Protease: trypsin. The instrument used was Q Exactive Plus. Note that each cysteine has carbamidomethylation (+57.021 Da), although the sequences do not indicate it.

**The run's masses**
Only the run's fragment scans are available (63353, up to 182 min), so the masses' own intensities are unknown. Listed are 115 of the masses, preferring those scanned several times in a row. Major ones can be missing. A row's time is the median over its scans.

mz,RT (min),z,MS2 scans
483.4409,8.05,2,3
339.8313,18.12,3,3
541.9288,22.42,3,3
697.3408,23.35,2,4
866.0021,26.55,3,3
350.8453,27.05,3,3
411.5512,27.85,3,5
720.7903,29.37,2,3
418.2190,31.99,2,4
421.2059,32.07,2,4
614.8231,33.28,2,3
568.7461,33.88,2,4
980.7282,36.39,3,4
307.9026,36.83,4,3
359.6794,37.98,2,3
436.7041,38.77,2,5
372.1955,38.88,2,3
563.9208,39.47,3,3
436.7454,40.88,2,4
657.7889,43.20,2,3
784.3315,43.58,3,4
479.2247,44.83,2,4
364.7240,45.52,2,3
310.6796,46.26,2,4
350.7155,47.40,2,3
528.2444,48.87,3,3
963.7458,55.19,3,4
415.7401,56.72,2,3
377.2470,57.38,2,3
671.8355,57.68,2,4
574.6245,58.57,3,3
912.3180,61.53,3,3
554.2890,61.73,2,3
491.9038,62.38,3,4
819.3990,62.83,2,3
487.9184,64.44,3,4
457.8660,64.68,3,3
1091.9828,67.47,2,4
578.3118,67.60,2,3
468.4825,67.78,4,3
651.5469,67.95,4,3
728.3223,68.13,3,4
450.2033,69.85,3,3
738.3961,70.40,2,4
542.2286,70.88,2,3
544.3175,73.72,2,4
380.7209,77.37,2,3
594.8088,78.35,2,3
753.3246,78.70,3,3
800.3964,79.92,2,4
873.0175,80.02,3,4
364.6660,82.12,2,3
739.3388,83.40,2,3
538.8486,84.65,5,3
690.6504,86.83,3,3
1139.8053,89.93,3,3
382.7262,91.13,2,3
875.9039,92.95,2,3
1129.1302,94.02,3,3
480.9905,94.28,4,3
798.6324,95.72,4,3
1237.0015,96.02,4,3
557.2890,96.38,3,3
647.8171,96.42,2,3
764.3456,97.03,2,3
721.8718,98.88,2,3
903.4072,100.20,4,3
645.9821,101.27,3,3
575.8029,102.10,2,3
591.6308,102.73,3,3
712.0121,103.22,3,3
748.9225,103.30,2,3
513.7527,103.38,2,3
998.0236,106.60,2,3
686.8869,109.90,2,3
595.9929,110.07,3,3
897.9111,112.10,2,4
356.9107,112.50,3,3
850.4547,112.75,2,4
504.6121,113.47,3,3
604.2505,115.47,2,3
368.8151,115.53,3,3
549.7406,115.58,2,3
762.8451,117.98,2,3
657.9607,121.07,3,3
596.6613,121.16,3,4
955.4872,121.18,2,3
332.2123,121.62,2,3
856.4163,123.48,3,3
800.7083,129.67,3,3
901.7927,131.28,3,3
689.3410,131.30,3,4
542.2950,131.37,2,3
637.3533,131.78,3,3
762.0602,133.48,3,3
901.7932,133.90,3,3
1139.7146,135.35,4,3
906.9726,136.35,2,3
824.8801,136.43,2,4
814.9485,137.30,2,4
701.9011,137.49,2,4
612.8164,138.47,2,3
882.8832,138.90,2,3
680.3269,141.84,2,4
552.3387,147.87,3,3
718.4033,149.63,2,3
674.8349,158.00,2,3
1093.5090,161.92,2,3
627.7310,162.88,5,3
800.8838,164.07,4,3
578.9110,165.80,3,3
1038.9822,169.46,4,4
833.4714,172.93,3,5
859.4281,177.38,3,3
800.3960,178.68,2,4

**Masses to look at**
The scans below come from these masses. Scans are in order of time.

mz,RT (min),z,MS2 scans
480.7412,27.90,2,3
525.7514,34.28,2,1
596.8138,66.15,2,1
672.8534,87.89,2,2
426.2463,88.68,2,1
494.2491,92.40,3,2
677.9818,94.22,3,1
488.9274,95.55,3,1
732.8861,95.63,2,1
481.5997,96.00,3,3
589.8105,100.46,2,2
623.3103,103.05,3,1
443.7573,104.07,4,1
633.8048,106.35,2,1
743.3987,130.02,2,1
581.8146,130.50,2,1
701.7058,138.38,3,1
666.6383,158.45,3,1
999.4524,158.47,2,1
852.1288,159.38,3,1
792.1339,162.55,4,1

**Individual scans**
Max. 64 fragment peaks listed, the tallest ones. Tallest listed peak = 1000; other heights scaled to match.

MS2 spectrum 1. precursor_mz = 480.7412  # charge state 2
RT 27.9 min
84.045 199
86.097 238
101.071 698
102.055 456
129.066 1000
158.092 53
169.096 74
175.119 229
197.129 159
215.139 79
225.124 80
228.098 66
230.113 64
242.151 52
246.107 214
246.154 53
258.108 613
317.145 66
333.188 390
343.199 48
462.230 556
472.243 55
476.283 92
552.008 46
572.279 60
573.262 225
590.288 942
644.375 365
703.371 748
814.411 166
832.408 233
Candidates:
* GAELQESAR, firm
Explained peaks: 84.045 = immonium E-H2O | 86.097 = immonium L/I | 101.071 = a2 | 102.055 = immonium E | 129.066 = b2 | 158.092 = y1-NH3 | 175.119 = y1 | 230.113 = a3 | 242.151 = LQ internal | 246.154 = y2 | 258.108 = b3 | 333.188 = y3 | 462.230 = y4 | 572.279 = y5-H2O | 573.262 = y5-NH3 | 590.288 = y5 | 703.371 = y6 | 814.411 = y7-H2O | 832.408 = y7

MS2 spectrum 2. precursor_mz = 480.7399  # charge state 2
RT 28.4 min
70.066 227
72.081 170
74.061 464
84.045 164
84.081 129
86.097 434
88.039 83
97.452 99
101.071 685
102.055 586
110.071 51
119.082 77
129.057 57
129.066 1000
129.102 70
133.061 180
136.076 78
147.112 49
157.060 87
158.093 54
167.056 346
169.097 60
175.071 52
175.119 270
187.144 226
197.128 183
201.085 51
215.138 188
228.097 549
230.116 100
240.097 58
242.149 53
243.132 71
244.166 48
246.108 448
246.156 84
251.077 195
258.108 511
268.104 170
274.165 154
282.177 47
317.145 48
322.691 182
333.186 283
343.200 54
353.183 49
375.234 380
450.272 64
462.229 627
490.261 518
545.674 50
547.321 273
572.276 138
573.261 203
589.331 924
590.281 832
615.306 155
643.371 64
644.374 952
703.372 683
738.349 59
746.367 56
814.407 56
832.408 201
Same precursor as scan 1. Recurring here: scan 1's b3, y1, y2, y3, y4, y5, y6 and y7.
Candidates:
* GAELQESAR, firm
Explained peaks: 84.045 = immonium E-H2O | 86.097 = immonium L/I | 101.071 = a2 | 102.055 = immonium E | 129.066 = b2 | 158.093 = y1-NH3 | 175.119 = y1 | 201.085 = AE internal | 215.138 = EL-CO internal | 230.116 = a3 | 240.097 = b3-H2O | 242.149 = LQ internal | 243.132 = EL internal | 246.156 = y2 | 258.108 = b3 | 333.186 = y3 | 353.183 = b4-H2O | 462.229 = y4 | 572.276 = y5-H2O | 573.261 = y5-NH3 | 590.281 = y5 | 703.372 = y6 | 814.407 = y7-H2O | 832.408 = y7

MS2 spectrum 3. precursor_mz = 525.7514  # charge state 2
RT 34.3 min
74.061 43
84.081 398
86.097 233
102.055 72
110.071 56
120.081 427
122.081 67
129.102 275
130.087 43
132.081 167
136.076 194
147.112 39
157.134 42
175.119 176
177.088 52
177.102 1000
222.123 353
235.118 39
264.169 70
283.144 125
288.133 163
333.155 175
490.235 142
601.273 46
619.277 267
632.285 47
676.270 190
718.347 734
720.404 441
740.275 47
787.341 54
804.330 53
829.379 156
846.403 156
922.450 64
Candidates: no reliable match

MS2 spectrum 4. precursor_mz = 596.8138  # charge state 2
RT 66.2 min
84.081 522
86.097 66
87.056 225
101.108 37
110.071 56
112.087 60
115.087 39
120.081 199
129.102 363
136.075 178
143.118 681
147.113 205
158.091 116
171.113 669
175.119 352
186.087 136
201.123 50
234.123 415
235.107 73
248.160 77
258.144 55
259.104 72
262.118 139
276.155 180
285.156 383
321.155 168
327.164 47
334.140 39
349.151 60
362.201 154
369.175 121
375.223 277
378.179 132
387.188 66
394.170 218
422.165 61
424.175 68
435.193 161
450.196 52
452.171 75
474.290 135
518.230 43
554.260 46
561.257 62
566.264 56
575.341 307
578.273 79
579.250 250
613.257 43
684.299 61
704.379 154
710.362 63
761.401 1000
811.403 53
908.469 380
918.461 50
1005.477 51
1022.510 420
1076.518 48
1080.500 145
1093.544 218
Candidates:
* VANFGETVVEK, firm
Explained peaks: 84.081 = immonium K-NH3 | 87.056 = immonium N | 101.108 = immonium K | 120.081 = immonium F | 129.102 = y1-H2O | 143.118 = a2 | 147.113 = y1 | 158.091 = AN-CO internal | 171.113 = b2 | 186.087 = AN internal | 201.123 = TV internal | 234.123 = NF-CO internal | 258.144 = y2-H2O | 262.118 = NF internal | 276.155 = y2 | 285.156 = b3 | 334.140 = FGE internal | 375.223 = y3 | 387.188 = GETV internal | 474.290 = y4 | 575.341 = y5 | 704.379 = y6 | 761.401 = y7 | 908.469 = y8 | 1005.477 = y9-NH3 | 1022.510 = y9 | 1076.518 = y10-NH3 | 1093.544 = y10

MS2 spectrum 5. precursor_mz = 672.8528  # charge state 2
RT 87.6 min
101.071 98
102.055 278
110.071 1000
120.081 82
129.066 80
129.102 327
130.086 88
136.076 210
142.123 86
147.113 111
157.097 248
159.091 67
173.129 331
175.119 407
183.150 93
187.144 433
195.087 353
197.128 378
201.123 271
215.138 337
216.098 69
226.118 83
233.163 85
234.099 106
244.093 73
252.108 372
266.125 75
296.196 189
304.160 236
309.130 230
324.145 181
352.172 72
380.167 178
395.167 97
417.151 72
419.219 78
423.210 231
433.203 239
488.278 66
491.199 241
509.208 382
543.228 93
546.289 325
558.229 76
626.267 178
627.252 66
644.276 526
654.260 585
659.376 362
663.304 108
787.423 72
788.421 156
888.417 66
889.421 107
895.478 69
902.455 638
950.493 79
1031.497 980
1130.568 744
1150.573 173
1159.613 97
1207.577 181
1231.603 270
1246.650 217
Candidates:
* ITVENELIEER, firm
Explained peaks: 102.055 = immonium E | 175.119 = y1 | 187.144 = a2 | 197.128 = b2-H2O | 215.138 = b2 | 296.196 = b3-H2O | 304.160 = y2 | 433.203 = y3 | 546.289 = y4 | 659.376 = y5 | 788.421 = y6 | 895.478 = b8-NH3 | 902.455 = y7 | 1031.497 = y8 | 1130.568 = y9 | 1231.603 = y10

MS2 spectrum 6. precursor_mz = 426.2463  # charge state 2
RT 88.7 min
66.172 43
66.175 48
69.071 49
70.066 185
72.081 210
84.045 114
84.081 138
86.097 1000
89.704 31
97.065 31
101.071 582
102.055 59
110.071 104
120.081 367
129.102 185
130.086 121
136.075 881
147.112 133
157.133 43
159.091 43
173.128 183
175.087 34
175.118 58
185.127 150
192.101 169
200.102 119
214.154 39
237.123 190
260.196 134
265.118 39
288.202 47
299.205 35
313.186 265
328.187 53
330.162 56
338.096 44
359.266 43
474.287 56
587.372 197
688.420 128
Candidates:
* YTLDVLK, firm
Explained peaks: 72.081 = immonium V | 84.081 = immonium K-NH3 | 86.097 = immonium L/I | 129.102 = y1-H2O | 130.086 = y1-NH3 | 136.075 = immonium Y | 147.112 = y1 | 237.123 = a2 | 260.196 = y2 | 265.118 = b2 | 328.187 = LDV internal | 330.162 = TLD internal | 359.266 = y3 | 474.287 = y4 | 587.372 = y5 | 688.420 = y6

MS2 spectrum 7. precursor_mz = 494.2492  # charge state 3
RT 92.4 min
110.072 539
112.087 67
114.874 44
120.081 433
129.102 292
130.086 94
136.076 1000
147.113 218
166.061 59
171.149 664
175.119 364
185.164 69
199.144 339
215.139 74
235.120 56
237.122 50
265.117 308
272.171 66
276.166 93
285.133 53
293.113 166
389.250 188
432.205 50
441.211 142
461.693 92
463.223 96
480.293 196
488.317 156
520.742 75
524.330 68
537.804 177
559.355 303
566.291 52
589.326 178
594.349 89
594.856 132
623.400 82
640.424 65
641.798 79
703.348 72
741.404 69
Candidates:
* VVIEDGVGDAVLTR plus a calcium ion in place of two protons (+37.947 Da), site not determined, good
Explained peaks: 112.087 = immonium R-NH3 | 171.149 = a2 | 175.119 = y1 | 199.144 = b2 | 276.166 = y2 | 389.250 = y3 | 463.223 = y9²⁺ | 488.317 = y4 | 520.742 = y10²⁺ | 559.355 = y5 | 641.798 = y12²⁺

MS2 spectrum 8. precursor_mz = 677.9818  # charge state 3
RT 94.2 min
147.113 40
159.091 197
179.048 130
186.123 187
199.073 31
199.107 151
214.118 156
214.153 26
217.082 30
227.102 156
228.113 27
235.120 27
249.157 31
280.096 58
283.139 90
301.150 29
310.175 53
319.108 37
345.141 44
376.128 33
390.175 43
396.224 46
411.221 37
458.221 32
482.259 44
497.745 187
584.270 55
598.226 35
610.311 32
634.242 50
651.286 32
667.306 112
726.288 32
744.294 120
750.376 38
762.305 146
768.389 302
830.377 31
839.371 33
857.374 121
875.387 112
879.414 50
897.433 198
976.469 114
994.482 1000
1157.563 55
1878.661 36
Candidates:
* SGSWSEQLYPEGTQATYK, firm
Explained peaks: 147.113 = y1 | 159.091 = immonium W | 199.073 = SE-H2O internal | 199.107 = PE-CO internal | 217.082 = SE internal | 227.102 = PE internal | 283.139 = TQA-H2O internal | 301.150 = TQA internal | 310.175 = y2 | 345.141 = SEQ internal | 411.221 = y3 | 458.221 = SEQL internal | 482.259 = y4 | 497.745 = y9²⁺ | 584.270 = PEGTQA internal | 610.311 = y5 | 634.242 = b6 | 744.294 = b7-H2O | 750.376 = y7-H2O | 762.305 = b7 | 768.389 = y7 | 857.374 = b8-H2O | 875.387 = b8 | 879.414 = y8-H2O | 897.433 = y8 | 976.469 = y9-H2O | 994.482 = y9

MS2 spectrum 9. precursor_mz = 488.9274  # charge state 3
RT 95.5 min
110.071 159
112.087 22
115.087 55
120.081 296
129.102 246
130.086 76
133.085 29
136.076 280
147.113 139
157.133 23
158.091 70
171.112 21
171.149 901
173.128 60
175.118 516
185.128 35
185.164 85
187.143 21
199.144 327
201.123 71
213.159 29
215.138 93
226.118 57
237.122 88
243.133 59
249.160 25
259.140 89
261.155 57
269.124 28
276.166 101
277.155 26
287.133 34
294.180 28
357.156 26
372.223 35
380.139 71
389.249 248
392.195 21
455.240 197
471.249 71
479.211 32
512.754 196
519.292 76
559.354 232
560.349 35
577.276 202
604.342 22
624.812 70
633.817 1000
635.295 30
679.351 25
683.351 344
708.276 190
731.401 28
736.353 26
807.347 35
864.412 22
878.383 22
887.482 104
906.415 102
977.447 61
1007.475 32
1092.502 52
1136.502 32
Compared with scan 7, the neutral mass is about 15.97 Da lighter. Recurring here: scan 7's b2, y1, y2, y3 and y5. Moved by the same mass, divided by the ion's charge: that scan's y10²⁺ to 512.754, y12²⁺ to 633.817.
Candidates:
* VVIEDGVGDAVLTR and a sodium ion in place of a proton (+21.982 Da), position not fixed by the fragments, good
Explained peaks: 112.087 = immonium R-NH3 | 158.091 = y1-NH3 | 171.112 = AV internal | 171.149 = a2 | 175.118 = y1 | 185.164 = VI-CO internal | 187.143 = LT-CO internal | 199.144 = b2 | 213.159 = VI internal | 215.138 = LT internal | 243.133 = IE internal | 259.140 = y2-NH3 | 276.166 = y2 | 372.223 = y3-NH3 | 380.139 = IED[Cation:Na] internal | 389.249 = y3 | 479.211 = VIED[Cation:Na] internal | 512.754 = y10²⁺ | 559.354 = y5 | 577.276 = y11²⁺ | 624.812 = y12-H2O²⁺ | 633.817 = y12²⁺ | 635.295 = b6 | 683.351 = y13²⁺ | 731.401 = y7 | 906.415 = b9 | 977.447 = b10 | 1007.475 = y10-NH3

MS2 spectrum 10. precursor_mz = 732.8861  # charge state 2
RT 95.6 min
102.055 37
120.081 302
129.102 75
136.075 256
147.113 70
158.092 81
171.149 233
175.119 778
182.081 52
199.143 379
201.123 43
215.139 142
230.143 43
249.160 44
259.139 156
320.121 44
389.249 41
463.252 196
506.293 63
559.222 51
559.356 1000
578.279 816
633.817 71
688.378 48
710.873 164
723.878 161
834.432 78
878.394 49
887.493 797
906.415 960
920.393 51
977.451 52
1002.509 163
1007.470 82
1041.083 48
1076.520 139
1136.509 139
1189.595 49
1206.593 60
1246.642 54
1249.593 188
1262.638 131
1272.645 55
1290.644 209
The same neutral mass as scan 9, at another charge and at about the same time. A modification may sit on another residue here, which would move the fragments between the two sites. The peaks in common include scan 9's b2, b9, b10, y1, y3, y5 and y12²⁺.
Candidates:
* VVIEDGVGDAVLTR with a sodium ion in place of a proton (+21.982 Da); the site is not settled, good
Explained peaks: 158.092 = y1-NH3 | 171.149 = a2 | 175.119 = y1 | 199.143 = b2 | 215.139 = LT internal | 259.139 = y2-NH3 | 389.249 = y3 | 463.252 = b4 | 559.356 = y5 | 578.279 = b5 | 633.817 = y12²⁺ | 723.878 = precursor-H2O²⁺ | 887.493 = y9 | 906.415 = b9 | 977.451 = b10 | 1002.509 = y10 | 1076.520 = b11 | 1136.509 = y11-NH3 | 1189.595 = b12 | 1249.593 = y12-NH3 | 1272.645 = b13-H2O | 1290.644 = b13

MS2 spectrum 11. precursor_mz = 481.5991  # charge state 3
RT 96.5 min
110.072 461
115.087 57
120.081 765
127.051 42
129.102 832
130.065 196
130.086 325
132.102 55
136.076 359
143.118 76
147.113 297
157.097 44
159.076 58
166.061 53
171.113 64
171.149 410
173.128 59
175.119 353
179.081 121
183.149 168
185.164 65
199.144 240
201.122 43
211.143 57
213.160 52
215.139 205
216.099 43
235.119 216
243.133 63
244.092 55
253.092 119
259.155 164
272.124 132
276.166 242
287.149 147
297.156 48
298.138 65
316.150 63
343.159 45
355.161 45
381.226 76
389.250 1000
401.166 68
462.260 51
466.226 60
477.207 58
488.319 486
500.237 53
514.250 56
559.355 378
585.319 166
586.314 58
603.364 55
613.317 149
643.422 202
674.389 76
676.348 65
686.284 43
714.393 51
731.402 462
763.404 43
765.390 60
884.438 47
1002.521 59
Relative to scan 10, this peptide measures about 21.98 Da lighter. Shared peaks include that scan's b2, y1, y3, y5 and y10. Shifted by that mass: that scan's b9 to 884.438.
Candidates:
* VVIEDGVGDAVLTR, firm
Explained peaks: 171.149 = a2 | 175.119 = y1 | 199.144 = b2 | 244.092 = GDA internal | 272.124 = DGV internal | 276.166 = y2 | 343.159 = VGDA internal | 389.250 = y3 | 401.166 = EDGV internal | 488.319 = y4 | 559.355 = y5 | 585.319 = a6 | 613.317 = b6 | 731.402 = y7 | 884.438 = b9 | 1002.521 = y10

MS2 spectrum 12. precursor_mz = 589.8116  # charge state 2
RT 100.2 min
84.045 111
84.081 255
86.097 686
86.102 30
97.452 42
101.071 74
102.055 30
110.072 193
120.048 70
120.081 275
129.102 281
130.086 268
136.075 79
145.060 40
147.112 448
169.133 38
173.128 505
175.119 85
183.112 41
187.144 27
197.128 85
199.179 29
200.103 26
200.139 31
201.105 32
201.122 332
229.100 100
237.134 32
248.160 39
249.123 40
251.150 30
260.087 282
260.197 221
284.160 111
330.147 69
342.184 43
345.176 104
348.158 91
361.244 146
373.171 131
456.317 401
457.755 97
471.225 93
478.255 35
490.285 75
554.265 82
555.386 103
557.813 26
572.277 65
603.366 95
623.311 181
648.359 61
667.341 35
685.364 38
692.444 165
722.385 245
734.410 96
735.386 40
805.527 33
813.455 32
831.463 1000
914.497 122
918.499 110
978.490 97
Candidates:
* SLM[Oxidation]PMLETLK, firm
Explained peaks: 84.045 = immonium E-H2O | 84.081 = immonium K-NH3 | 86.097 = immonium L/I | 102.055 = immonium E | 129.102 = y1-H2O | 130.086 = y1-NH3 | 147.112 = y1 | 173.128 = a2 | 183.112 = b2-H2O | 201.105 = PM-CO internal | 201.122 = b2 | 229.100 = PM internal | 260.197 = y2 | 284.160 = b3-CH4SO | 330.147 = b3-H2O | 342.184 = PML internal | 348.158 = b3 | 361.244 = y3 | 471.225 = PMLE internal | 490.285 = y4 | 557.813 = precursor-CH4SO²⁺ | 572.277 = PMLET internal | 603.366 = y5 | 734.410 = y6 | 813.455 = y7-H2O | 831.463 = y7 | 914.497 = y8-CH4SO | 978.490 = y8

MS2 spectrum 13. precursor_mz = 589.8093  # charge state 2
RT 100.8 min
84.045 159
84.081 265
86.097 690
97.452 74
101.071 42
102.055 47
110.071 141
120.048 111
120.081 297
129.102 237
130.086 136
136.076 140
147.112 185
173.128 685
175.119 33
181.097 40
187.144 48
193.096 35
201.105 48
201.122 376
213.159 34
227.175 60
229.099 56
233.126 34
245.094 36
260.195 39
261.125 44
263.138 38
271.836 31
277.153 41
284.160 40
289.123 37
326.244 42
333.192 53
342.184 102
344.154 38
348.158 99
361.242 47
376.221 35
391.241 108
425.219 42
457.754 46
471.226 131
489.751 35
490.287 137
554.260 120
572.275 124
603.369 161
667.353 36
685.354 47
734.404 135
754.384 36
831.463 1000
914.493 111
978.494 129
Same precursor as scan 12. Recurring here: scan 12's y1, y2, y3, y4, y5, y6, y7 and y8.
Candidates:
* SLM[Oxidation]PMLETLK, firm
Explained peaks: 84.045 = immonium E-H2O | 84.081 = immonium K-NH3 | 86.097 = immonium L/I | 102.055 = immonium E | 129.102 = y1-H2O | 130.086 = y1-NH3 | 147.112 = y1 | 173.128 = a2 | 201.105 = PM-CO internal | 201.122 = b2 | 229.099 = PM internal | 245.094 = M[Oxidation]P internal | 260.195 = y2 | 261.125 = LM[Oxidation] internal | 284.160 = b3-CH4SO | 342.184 = PML internal | 348.158 = b3 | 361.242 = y3 | 457.754 = y8-CH4SO²⁺ | 471.226 = PMLE internal | 489.751 = y8²⁺ | 490.287 = y4 | 572.275 = PMLET internal | 603.369 = y5 | 685.354 = PMLETL internal | 734.404 = y6 | 831.463 = y7 | 914.493 = y8-CH4SO | 978.494 = y8

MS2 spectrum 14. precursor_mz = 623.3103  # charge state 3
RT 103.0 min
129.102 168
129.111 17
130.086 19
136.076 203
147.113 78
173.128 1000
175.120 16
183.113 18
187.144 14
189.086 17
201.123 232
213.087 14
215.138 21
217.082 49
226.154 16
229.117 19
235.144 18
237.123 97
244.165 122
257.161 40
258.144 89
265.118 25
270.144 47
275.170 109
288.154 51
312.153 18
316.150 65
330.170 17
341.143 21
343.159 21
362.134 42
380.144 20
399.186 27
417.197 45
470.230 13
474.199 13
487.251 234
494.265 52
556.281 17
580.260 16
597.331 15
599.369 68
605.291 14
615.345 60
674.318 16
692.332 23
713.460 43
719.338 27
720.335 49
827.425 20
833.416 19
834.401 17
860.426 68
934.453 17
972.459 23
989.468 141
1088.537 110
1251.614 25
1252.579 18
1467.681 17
Candidates:
* SISLDTYVENMKPDQK, firm
Explained peaks: 129.102 = y1-H2O | 130.086 = y1-NH3 | 136.076 = immonium Y | 147.113 = y1 | 173.128 = a2 | 183.113 = b2-H2O | 189.086 = DT-CO internal | 201.123 = b2 | 213.087 = PD internal | 217.082 = DT internal | 226.154 = KP internal | 229.117 = LD internal | 237.123 = TY-CO internal | 257.161 = y2-H2O | 258.144 = y2-NH3 | 265.118 = TY internal | 270.144 = b3-H2O | 275.170 = y2 | 288.154 = b3 | 316.150 = SLD internal | 341.143 = PDQ internal | 343.159 = VEN internal | 362.134 = DTY-H2O internal | 380.144 = DTY internal | 417.197 = SLDT internal | 470.230 = y4-NH3 | 474.199 = VENM internal | 487.251 = y4 | 597.331 = y5-H2O | 615.345 = y5 | 834.401 = y14²⁺ | 860.426 = y7 | 934.453 = precursor²⁺ | 989.468 = y8 | 1088.537 = y9 | 1251.614 = y10 | 1467.681 = y12

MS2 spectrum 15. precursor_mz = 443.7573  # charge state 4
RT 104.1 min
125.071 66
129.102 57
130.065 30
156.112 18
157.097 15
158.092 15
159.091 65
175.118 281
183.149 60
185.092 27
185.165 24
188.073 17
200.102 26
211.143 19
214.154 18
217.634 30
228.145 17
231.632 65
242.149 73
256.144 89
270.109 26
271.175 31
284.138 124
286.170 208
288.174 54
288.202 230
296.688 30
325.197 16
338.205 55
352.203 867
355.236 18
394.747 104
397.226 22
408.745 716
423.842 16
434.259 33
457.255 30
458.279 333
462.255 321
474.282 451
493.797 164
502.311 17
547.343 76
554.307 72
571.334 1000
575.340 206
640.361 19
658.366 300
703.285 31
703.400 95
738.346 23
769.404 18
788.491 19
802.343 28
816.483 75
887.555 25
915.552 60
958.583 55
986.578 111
Candidates:
* RAPHIQLVAQSPWLR, firm
Explained peaks: 157.097 = SP-CO internal | 158.092 = y1-NH3 | 159.091 = immonium W | 175.118 = y1 | 185.092 = SP internal | 200.102 = AQ internal | 214.154 = IQ-CO internal | 228.145 = b2 | 231.632 = b4²⁺ | 242.149 = IQ internal | 256.144 = PW-CO internal | 271.175 = y2-NH3 | 284.138 = PW internal | 286.170 = y4²⁺ | 288.174 = b5²⁺ | 288.202 = y2 | 325.197 = b3 | 352.203 = b6²⁺ | 355.236 = IQL internal | 408.745 = b7²⁺ | 434.259 = a4 | 457.255 = y3-NH3 | 458.279 = b8²⁺ | 462.255 = b4 | 474.282 = y3 | 493.797 = b9²⁺ | 547.343 = a5 | 554.307 = y4-NH3 | 571.334 = y4 | 575.340 = b5 | 640.361 = y5-H2O | 658.366 = y5 | 703.400 = b6 | 769.404 = y6-NH3 | 788.491 = a7 | 816.483 = b7 | 887.555 = a8 | 915.552 = b8 | 986.578 = b9

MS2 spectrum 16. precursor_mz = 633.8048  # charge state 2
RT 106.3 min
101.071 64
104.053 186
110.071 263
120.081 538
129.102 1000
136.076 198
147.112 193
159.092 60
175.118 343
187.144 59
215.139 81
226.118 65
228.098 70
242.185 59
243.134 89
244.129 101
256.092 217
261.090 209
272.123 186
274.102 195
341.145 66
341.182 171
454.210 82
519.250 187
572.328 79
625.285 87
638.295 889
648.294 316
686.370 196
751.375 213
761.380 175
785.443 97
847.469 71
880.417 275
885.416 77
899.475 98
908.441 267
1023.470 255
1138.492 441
Candidates:
* KDDFLEQSER, firm
Explained peaks: 101.071 = immonium Q | 120.081 = immonium F | 175.118 = y1 | 226.118 = b2-H2O | 244.129 = b2 | 341.145 = b3-H2O | 519.250 = y4 | 625.285 = precursor-NH3²⁺ | 648.294 = y5 | 761.380 = y6 | 908.441 = y7 | 1023.470 = y8 | 1138.492 = y9

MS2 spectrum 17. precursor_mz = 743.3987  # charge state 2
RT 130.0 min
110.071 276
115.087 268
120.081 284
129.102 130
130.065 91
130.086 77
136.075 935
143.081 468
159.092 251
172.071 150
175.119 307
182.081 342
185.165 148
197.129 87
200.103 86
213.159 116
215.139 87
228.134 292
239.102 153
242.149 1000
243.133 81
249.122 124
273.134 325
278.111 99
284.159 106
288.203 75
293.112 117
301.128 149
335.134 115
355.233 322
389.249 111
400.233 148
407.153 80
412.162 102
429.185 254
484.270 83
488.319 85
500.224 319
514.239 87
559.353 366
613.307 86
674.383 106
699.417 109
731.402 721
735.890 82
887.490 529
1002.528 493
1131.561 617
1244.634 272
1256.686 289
Relative to scan 11, this peptide measures about 43.01 Da heavier. Shared peaks include scan 11's y1, y3, y4, y5, y7 and y10. Shifted by that mass: that scan's b2 to 242.149.
Candidates:
* [Carbamyl]-VVIEDGVGDAVLTR, good
Explained peaks: 115.087 = a1 | 143.081 = b1 | 175.119 = y1 | 185.165 = VI-CO internal | 197.129 = LT-H2O internal | 213.159 = VI internal | 215.139 = LT internal | 242.149 = b2 | 243.133 = IE internal | 355.233 = b3 | 389.249 = y3 | 484.270 = b4 | 488.319 = y4 | 559.353 = y5 | 674.383 = y6 | 731.402 = y7 | 887.490 = y9 | 1002.528 = y10 | 1131.561 = y11 | 1244.634 = y12

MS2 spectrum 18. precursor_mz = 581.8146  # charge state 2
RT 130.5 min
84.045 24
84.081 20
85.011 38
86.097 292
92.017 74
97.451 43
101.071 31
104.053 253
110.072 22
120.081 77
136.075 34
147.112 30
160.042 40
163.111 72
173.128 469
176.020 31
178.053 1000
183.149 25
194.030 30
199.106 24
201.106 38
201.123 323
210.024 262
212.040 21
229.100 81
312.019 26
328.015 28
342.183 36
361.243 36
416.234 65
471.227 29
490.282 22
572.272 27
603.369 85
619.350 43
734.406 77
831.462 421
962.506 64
Compared with scan 13, this peptide measures about 15.99 Da lighter. Shared peaks include that scan's b2, y1, y3, y4, y5, y6 and y7. Moved by the same mass: scan 13's y8 to 962.506.
Candidates:
* SLMPMLETLK, firm
Explained peaks: 84.045 = immonium E-H2O | 84.081 = immonium K-NH3 | 86.097 = immonium L/I | 104.053 = immonium M | 147.112 = y1 | 173.128 = a2 | 201.106 = MP-CO internal | 201.123 = b2 | 229.100 = MP internal | 342.183 = LMP internal | 361.243 = y3 | 416.234 = y7²⁺ | 471.227 = PMLE internal | 490.282 = y4 | 572.272 = PMLET internal | 603.369 = y5 | 734.406 = y6 | 831.462 = y7 | 962.506 = y8

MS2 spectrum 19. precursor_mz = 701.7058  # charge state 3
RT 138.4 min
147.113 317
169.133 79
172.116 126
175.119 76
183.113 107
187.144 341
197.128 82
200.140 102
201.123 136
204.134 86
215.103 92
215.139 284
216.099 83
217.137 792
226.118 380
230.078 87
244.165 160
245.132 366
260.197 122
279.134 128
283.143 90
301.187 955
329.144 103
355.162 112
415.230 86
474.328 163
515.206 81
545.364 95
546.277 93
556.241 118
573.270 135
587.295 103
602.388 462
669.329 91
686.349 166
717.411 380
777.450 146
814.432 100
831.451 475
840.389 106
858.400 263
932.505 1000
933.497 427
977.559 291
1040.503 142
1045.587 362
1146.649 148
Candidates:
* MLVDNIGDVTITNDGATILK, firm
Explained peaks: 147.113 = y1 | 183.113 = VT-H2O internal | 187.144 = y3²⁺ | 197.128 = TI-H2O internal | 201.123 = VT internal | 215.103 = VD internal | 215.139 = TI internal | 216.099 = TN internal | 217.137 = a2 | 230.078 = DN internal | 245.132 = b2 | 260.197 = y2 | 329.144 = VDN internal | 474.328 = y4 | 545.364 = y5 | 556.241 = b5-NH3 | 573.270 = b5 | 602.388 = y6 | 669.329 = b6-NH3 | 686.349 = b6 | 717.411 = y7 | 814.432 = y8-NH3 | 831.451 = y8 | 840.389 = b8-H2O | 858.400 = b8 | 932.505 = y9 | 1040.503 = b10-H2O | 1045.587 = y10

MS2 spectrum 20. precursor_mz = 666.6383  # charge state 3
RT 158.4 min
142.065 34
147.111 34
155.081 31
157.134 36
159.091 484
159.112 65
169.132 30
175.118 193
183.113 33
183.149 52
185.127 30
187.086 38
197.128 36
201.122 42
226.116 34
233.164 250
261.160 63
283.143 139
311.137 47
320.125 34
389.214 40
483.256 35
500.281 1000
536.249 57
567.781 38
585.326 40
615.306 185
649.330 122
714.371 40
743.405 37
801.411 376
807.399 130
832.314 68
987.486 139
Candidates:
* FLGWDDNYWSVDPLDR, good
Explained peaks: 159.091 = immonium W | 175.118 = y1 | 233.164 = a2 | 261.160 = b2 | 483.256 = y4-NH3 | 500.281 = y4 | 536.249 = YWSV internal | 615.306 = y5 | 714.371 = y6 | 801.411 = y7 | 987.486 = y8

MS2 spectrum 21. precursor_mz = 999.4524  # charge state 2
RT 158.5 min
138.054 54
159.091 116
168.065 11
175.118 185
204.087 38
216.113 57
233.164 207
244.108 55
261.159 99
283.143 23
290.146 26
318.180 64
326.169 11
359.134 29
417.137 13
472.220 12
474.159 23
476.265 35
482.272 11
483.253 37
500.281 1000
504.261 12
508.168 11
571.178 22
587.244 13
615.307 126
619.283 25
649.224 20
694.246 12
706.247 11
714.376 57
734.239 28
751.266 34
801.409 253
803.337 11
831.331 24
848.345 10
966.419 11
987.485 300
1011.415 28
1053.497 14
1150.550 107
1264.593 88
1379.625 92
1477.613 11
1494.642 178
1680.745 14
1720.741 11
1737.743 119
Same neutral mass as scan 20, in a different charge state and at about the same time. Recurring here: that scan's b2, y1, y4, y5, y6, y7 and y8.
Candidates:
* FLGWDDNYWSVDPLDR, firm
Explained peaks: 159.091 = immonium W | 175.118 = y1 | 216.113 = GW-CO internal | 233.164 = a2 | 244.108 = GW internal | 261.159 = b2 | 290.146 = y2 | 318.180 = b3 | 326.169 = DPL internal | 359.134 = GWD internal | 417.137 = WDD internal | 472.220 = LGWD internal | 474.159 = GWDD internal | 476.265 = a4 | 482.272 = y4-H2O | 483.253 = y4-NH3 | 500.281 = y4 | 504.261 = b4 | 508.168 = DDNY internal | 615.307 = y5 | 619.283 = b5 | 714.376 = y6 | 801.409 = y7 | 831.331 = b7-NH3 | 987.485 = y8 | 1011.415 = b8 | 1150.550 = y9 | 1264.593 = y10 | 1379.625 = y11 | 1477.613 = y12-NH3 | 1494.642 = y12 | 1737.743 = y14

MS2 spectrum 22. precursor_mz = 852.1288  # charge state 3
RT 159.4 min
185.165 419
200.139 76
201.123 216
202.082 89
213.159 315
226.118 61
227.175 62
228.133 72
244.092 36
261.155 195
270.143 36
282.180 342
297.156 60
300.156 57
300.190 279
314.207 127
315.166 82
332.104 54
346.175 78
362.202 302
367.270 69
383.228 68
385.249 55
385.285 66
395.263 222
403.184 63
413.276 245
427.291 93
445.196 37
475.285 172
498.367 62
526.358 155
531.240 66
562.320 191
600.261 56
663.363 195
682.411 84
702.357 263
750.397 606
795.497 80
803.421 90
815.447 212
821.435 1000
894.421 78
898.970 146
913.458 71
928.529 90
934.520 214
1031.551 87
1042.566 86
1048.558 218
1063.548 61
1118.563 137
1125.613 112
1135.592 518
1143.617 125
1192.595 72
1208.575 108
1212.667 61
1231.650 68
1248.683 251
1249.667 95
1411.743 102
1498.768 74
Candidates:
* IVSLISSLDQSYLSNLASTSLTNK, firm
Explained peaks: 185.165 = a2 | 200.139 = NL-CO internal | 201.123 = SL internal | 202.082 = SN internal | 213.159 = b2 | 227.175 = LI internal | 228.133 = NL internal | 244.092 = DQ internal | 261.155 = y2 | 282.180 = b3-H2O | 297.156 = LSN-H2O internal | 300.190 = b3 | 314.207 = SLI internal | 315.166 = LSN internal | 362.202 = y3 | 395.263 = b4-H2O | 403.184 = SSLD internal | 413.276 = b4 | 475.285 = y4 | 498.367 = a5 | 526.358 = b5 | 562.320 = y5 | 663.363 = y6 | 682.411 = b7-H2O | 750.397 = y7 | 795.497 = b8-H2O | 803.421 = y8-H2O | 821.435 = y8 | 928.529 = b9 | 934.520 = y9 | 1048.558 = y10 | 1118.563 = y11-NH3 | 1125.613 = b11-H2O | 1135.592 = y11 | 1143.617 = b11 | 1231.650 = y12-NH3 | 1248.683 = y12 | 1411.743 = y13 | 1498.768 = y14

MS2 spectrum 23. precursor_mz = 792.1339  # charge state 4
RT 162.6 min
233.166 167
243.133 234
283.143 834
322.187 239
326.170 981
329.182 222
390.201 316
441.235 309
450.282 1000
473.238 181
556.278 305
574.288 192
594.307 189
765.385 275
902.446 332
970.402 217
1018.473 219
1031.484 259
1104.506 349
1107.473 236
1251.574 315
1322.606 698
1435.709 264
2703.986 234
Candidates:
* FYPLDFTFVCPTEIIAFSDHAEDFRK, good
Explained peaks: 243.133 = EI internal | 283.143 = a2 | 326.170 = PLD internal | 441.235 = PTEI internal | 450.282 = y3 | 473.238 = PLDF internal | 574.288 = PLDFT internal | 765.385 = y6 | 902.446 = y7 | 1018.473 = y17²⁺ | 1031.484 = b8 | 1104.506 = y9 | 1251.574 = y10 | 1322.606 = y11

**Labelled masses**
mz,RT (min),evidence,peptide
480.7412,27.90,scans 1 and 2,GAELQESAR
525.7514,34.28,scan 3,unknown
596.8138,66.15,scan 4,VANFGETVVEK
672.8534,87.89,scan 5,ITVENELIEER
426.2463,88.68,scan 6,YTLDVLK
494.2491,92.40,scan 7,VVIEDGVGDAVLTR + a calcium ion in place of two protons (+37.947 Da) (site open)
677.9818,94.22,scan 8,SGSWSEQLYPEGTQATYK
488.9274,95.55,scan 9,VVIEDGVGDAVLTR with a sodium ion in place of a proton (+21.982 Da); the site is not settled
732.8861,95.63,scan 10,VVIEDGVGDAVLTR + a sodium ion in place of a proton (+21.982 Da) (site open)
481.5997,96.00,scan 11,VVIEDGVGDAVLTR
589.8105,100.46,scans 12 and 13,SLM[Oxidation]PMLETLK
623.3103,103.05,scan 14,SISLDTYVENMKPDQK
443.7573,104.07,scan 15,RAPHIQLVAQSPWLR
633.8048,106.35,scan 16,KDDFLEQSER
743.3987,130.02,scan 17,[Carbamyl]-VVIEDGVGDAVLTR
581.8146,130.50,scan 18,SLMPMLETLK
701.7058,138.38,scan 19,MLVDNIGDVTITNDGATILK
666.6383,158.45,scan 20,FLGWDDNYWSVDPLDR
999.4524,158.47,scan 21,FLGWDDNYWSVDPLDR
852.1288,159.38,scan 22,IVSLISSLDQSYLSNLASTSLTNK
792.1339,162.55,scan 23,FYPLDFTFVCPTEIIAFSDHAEDFRK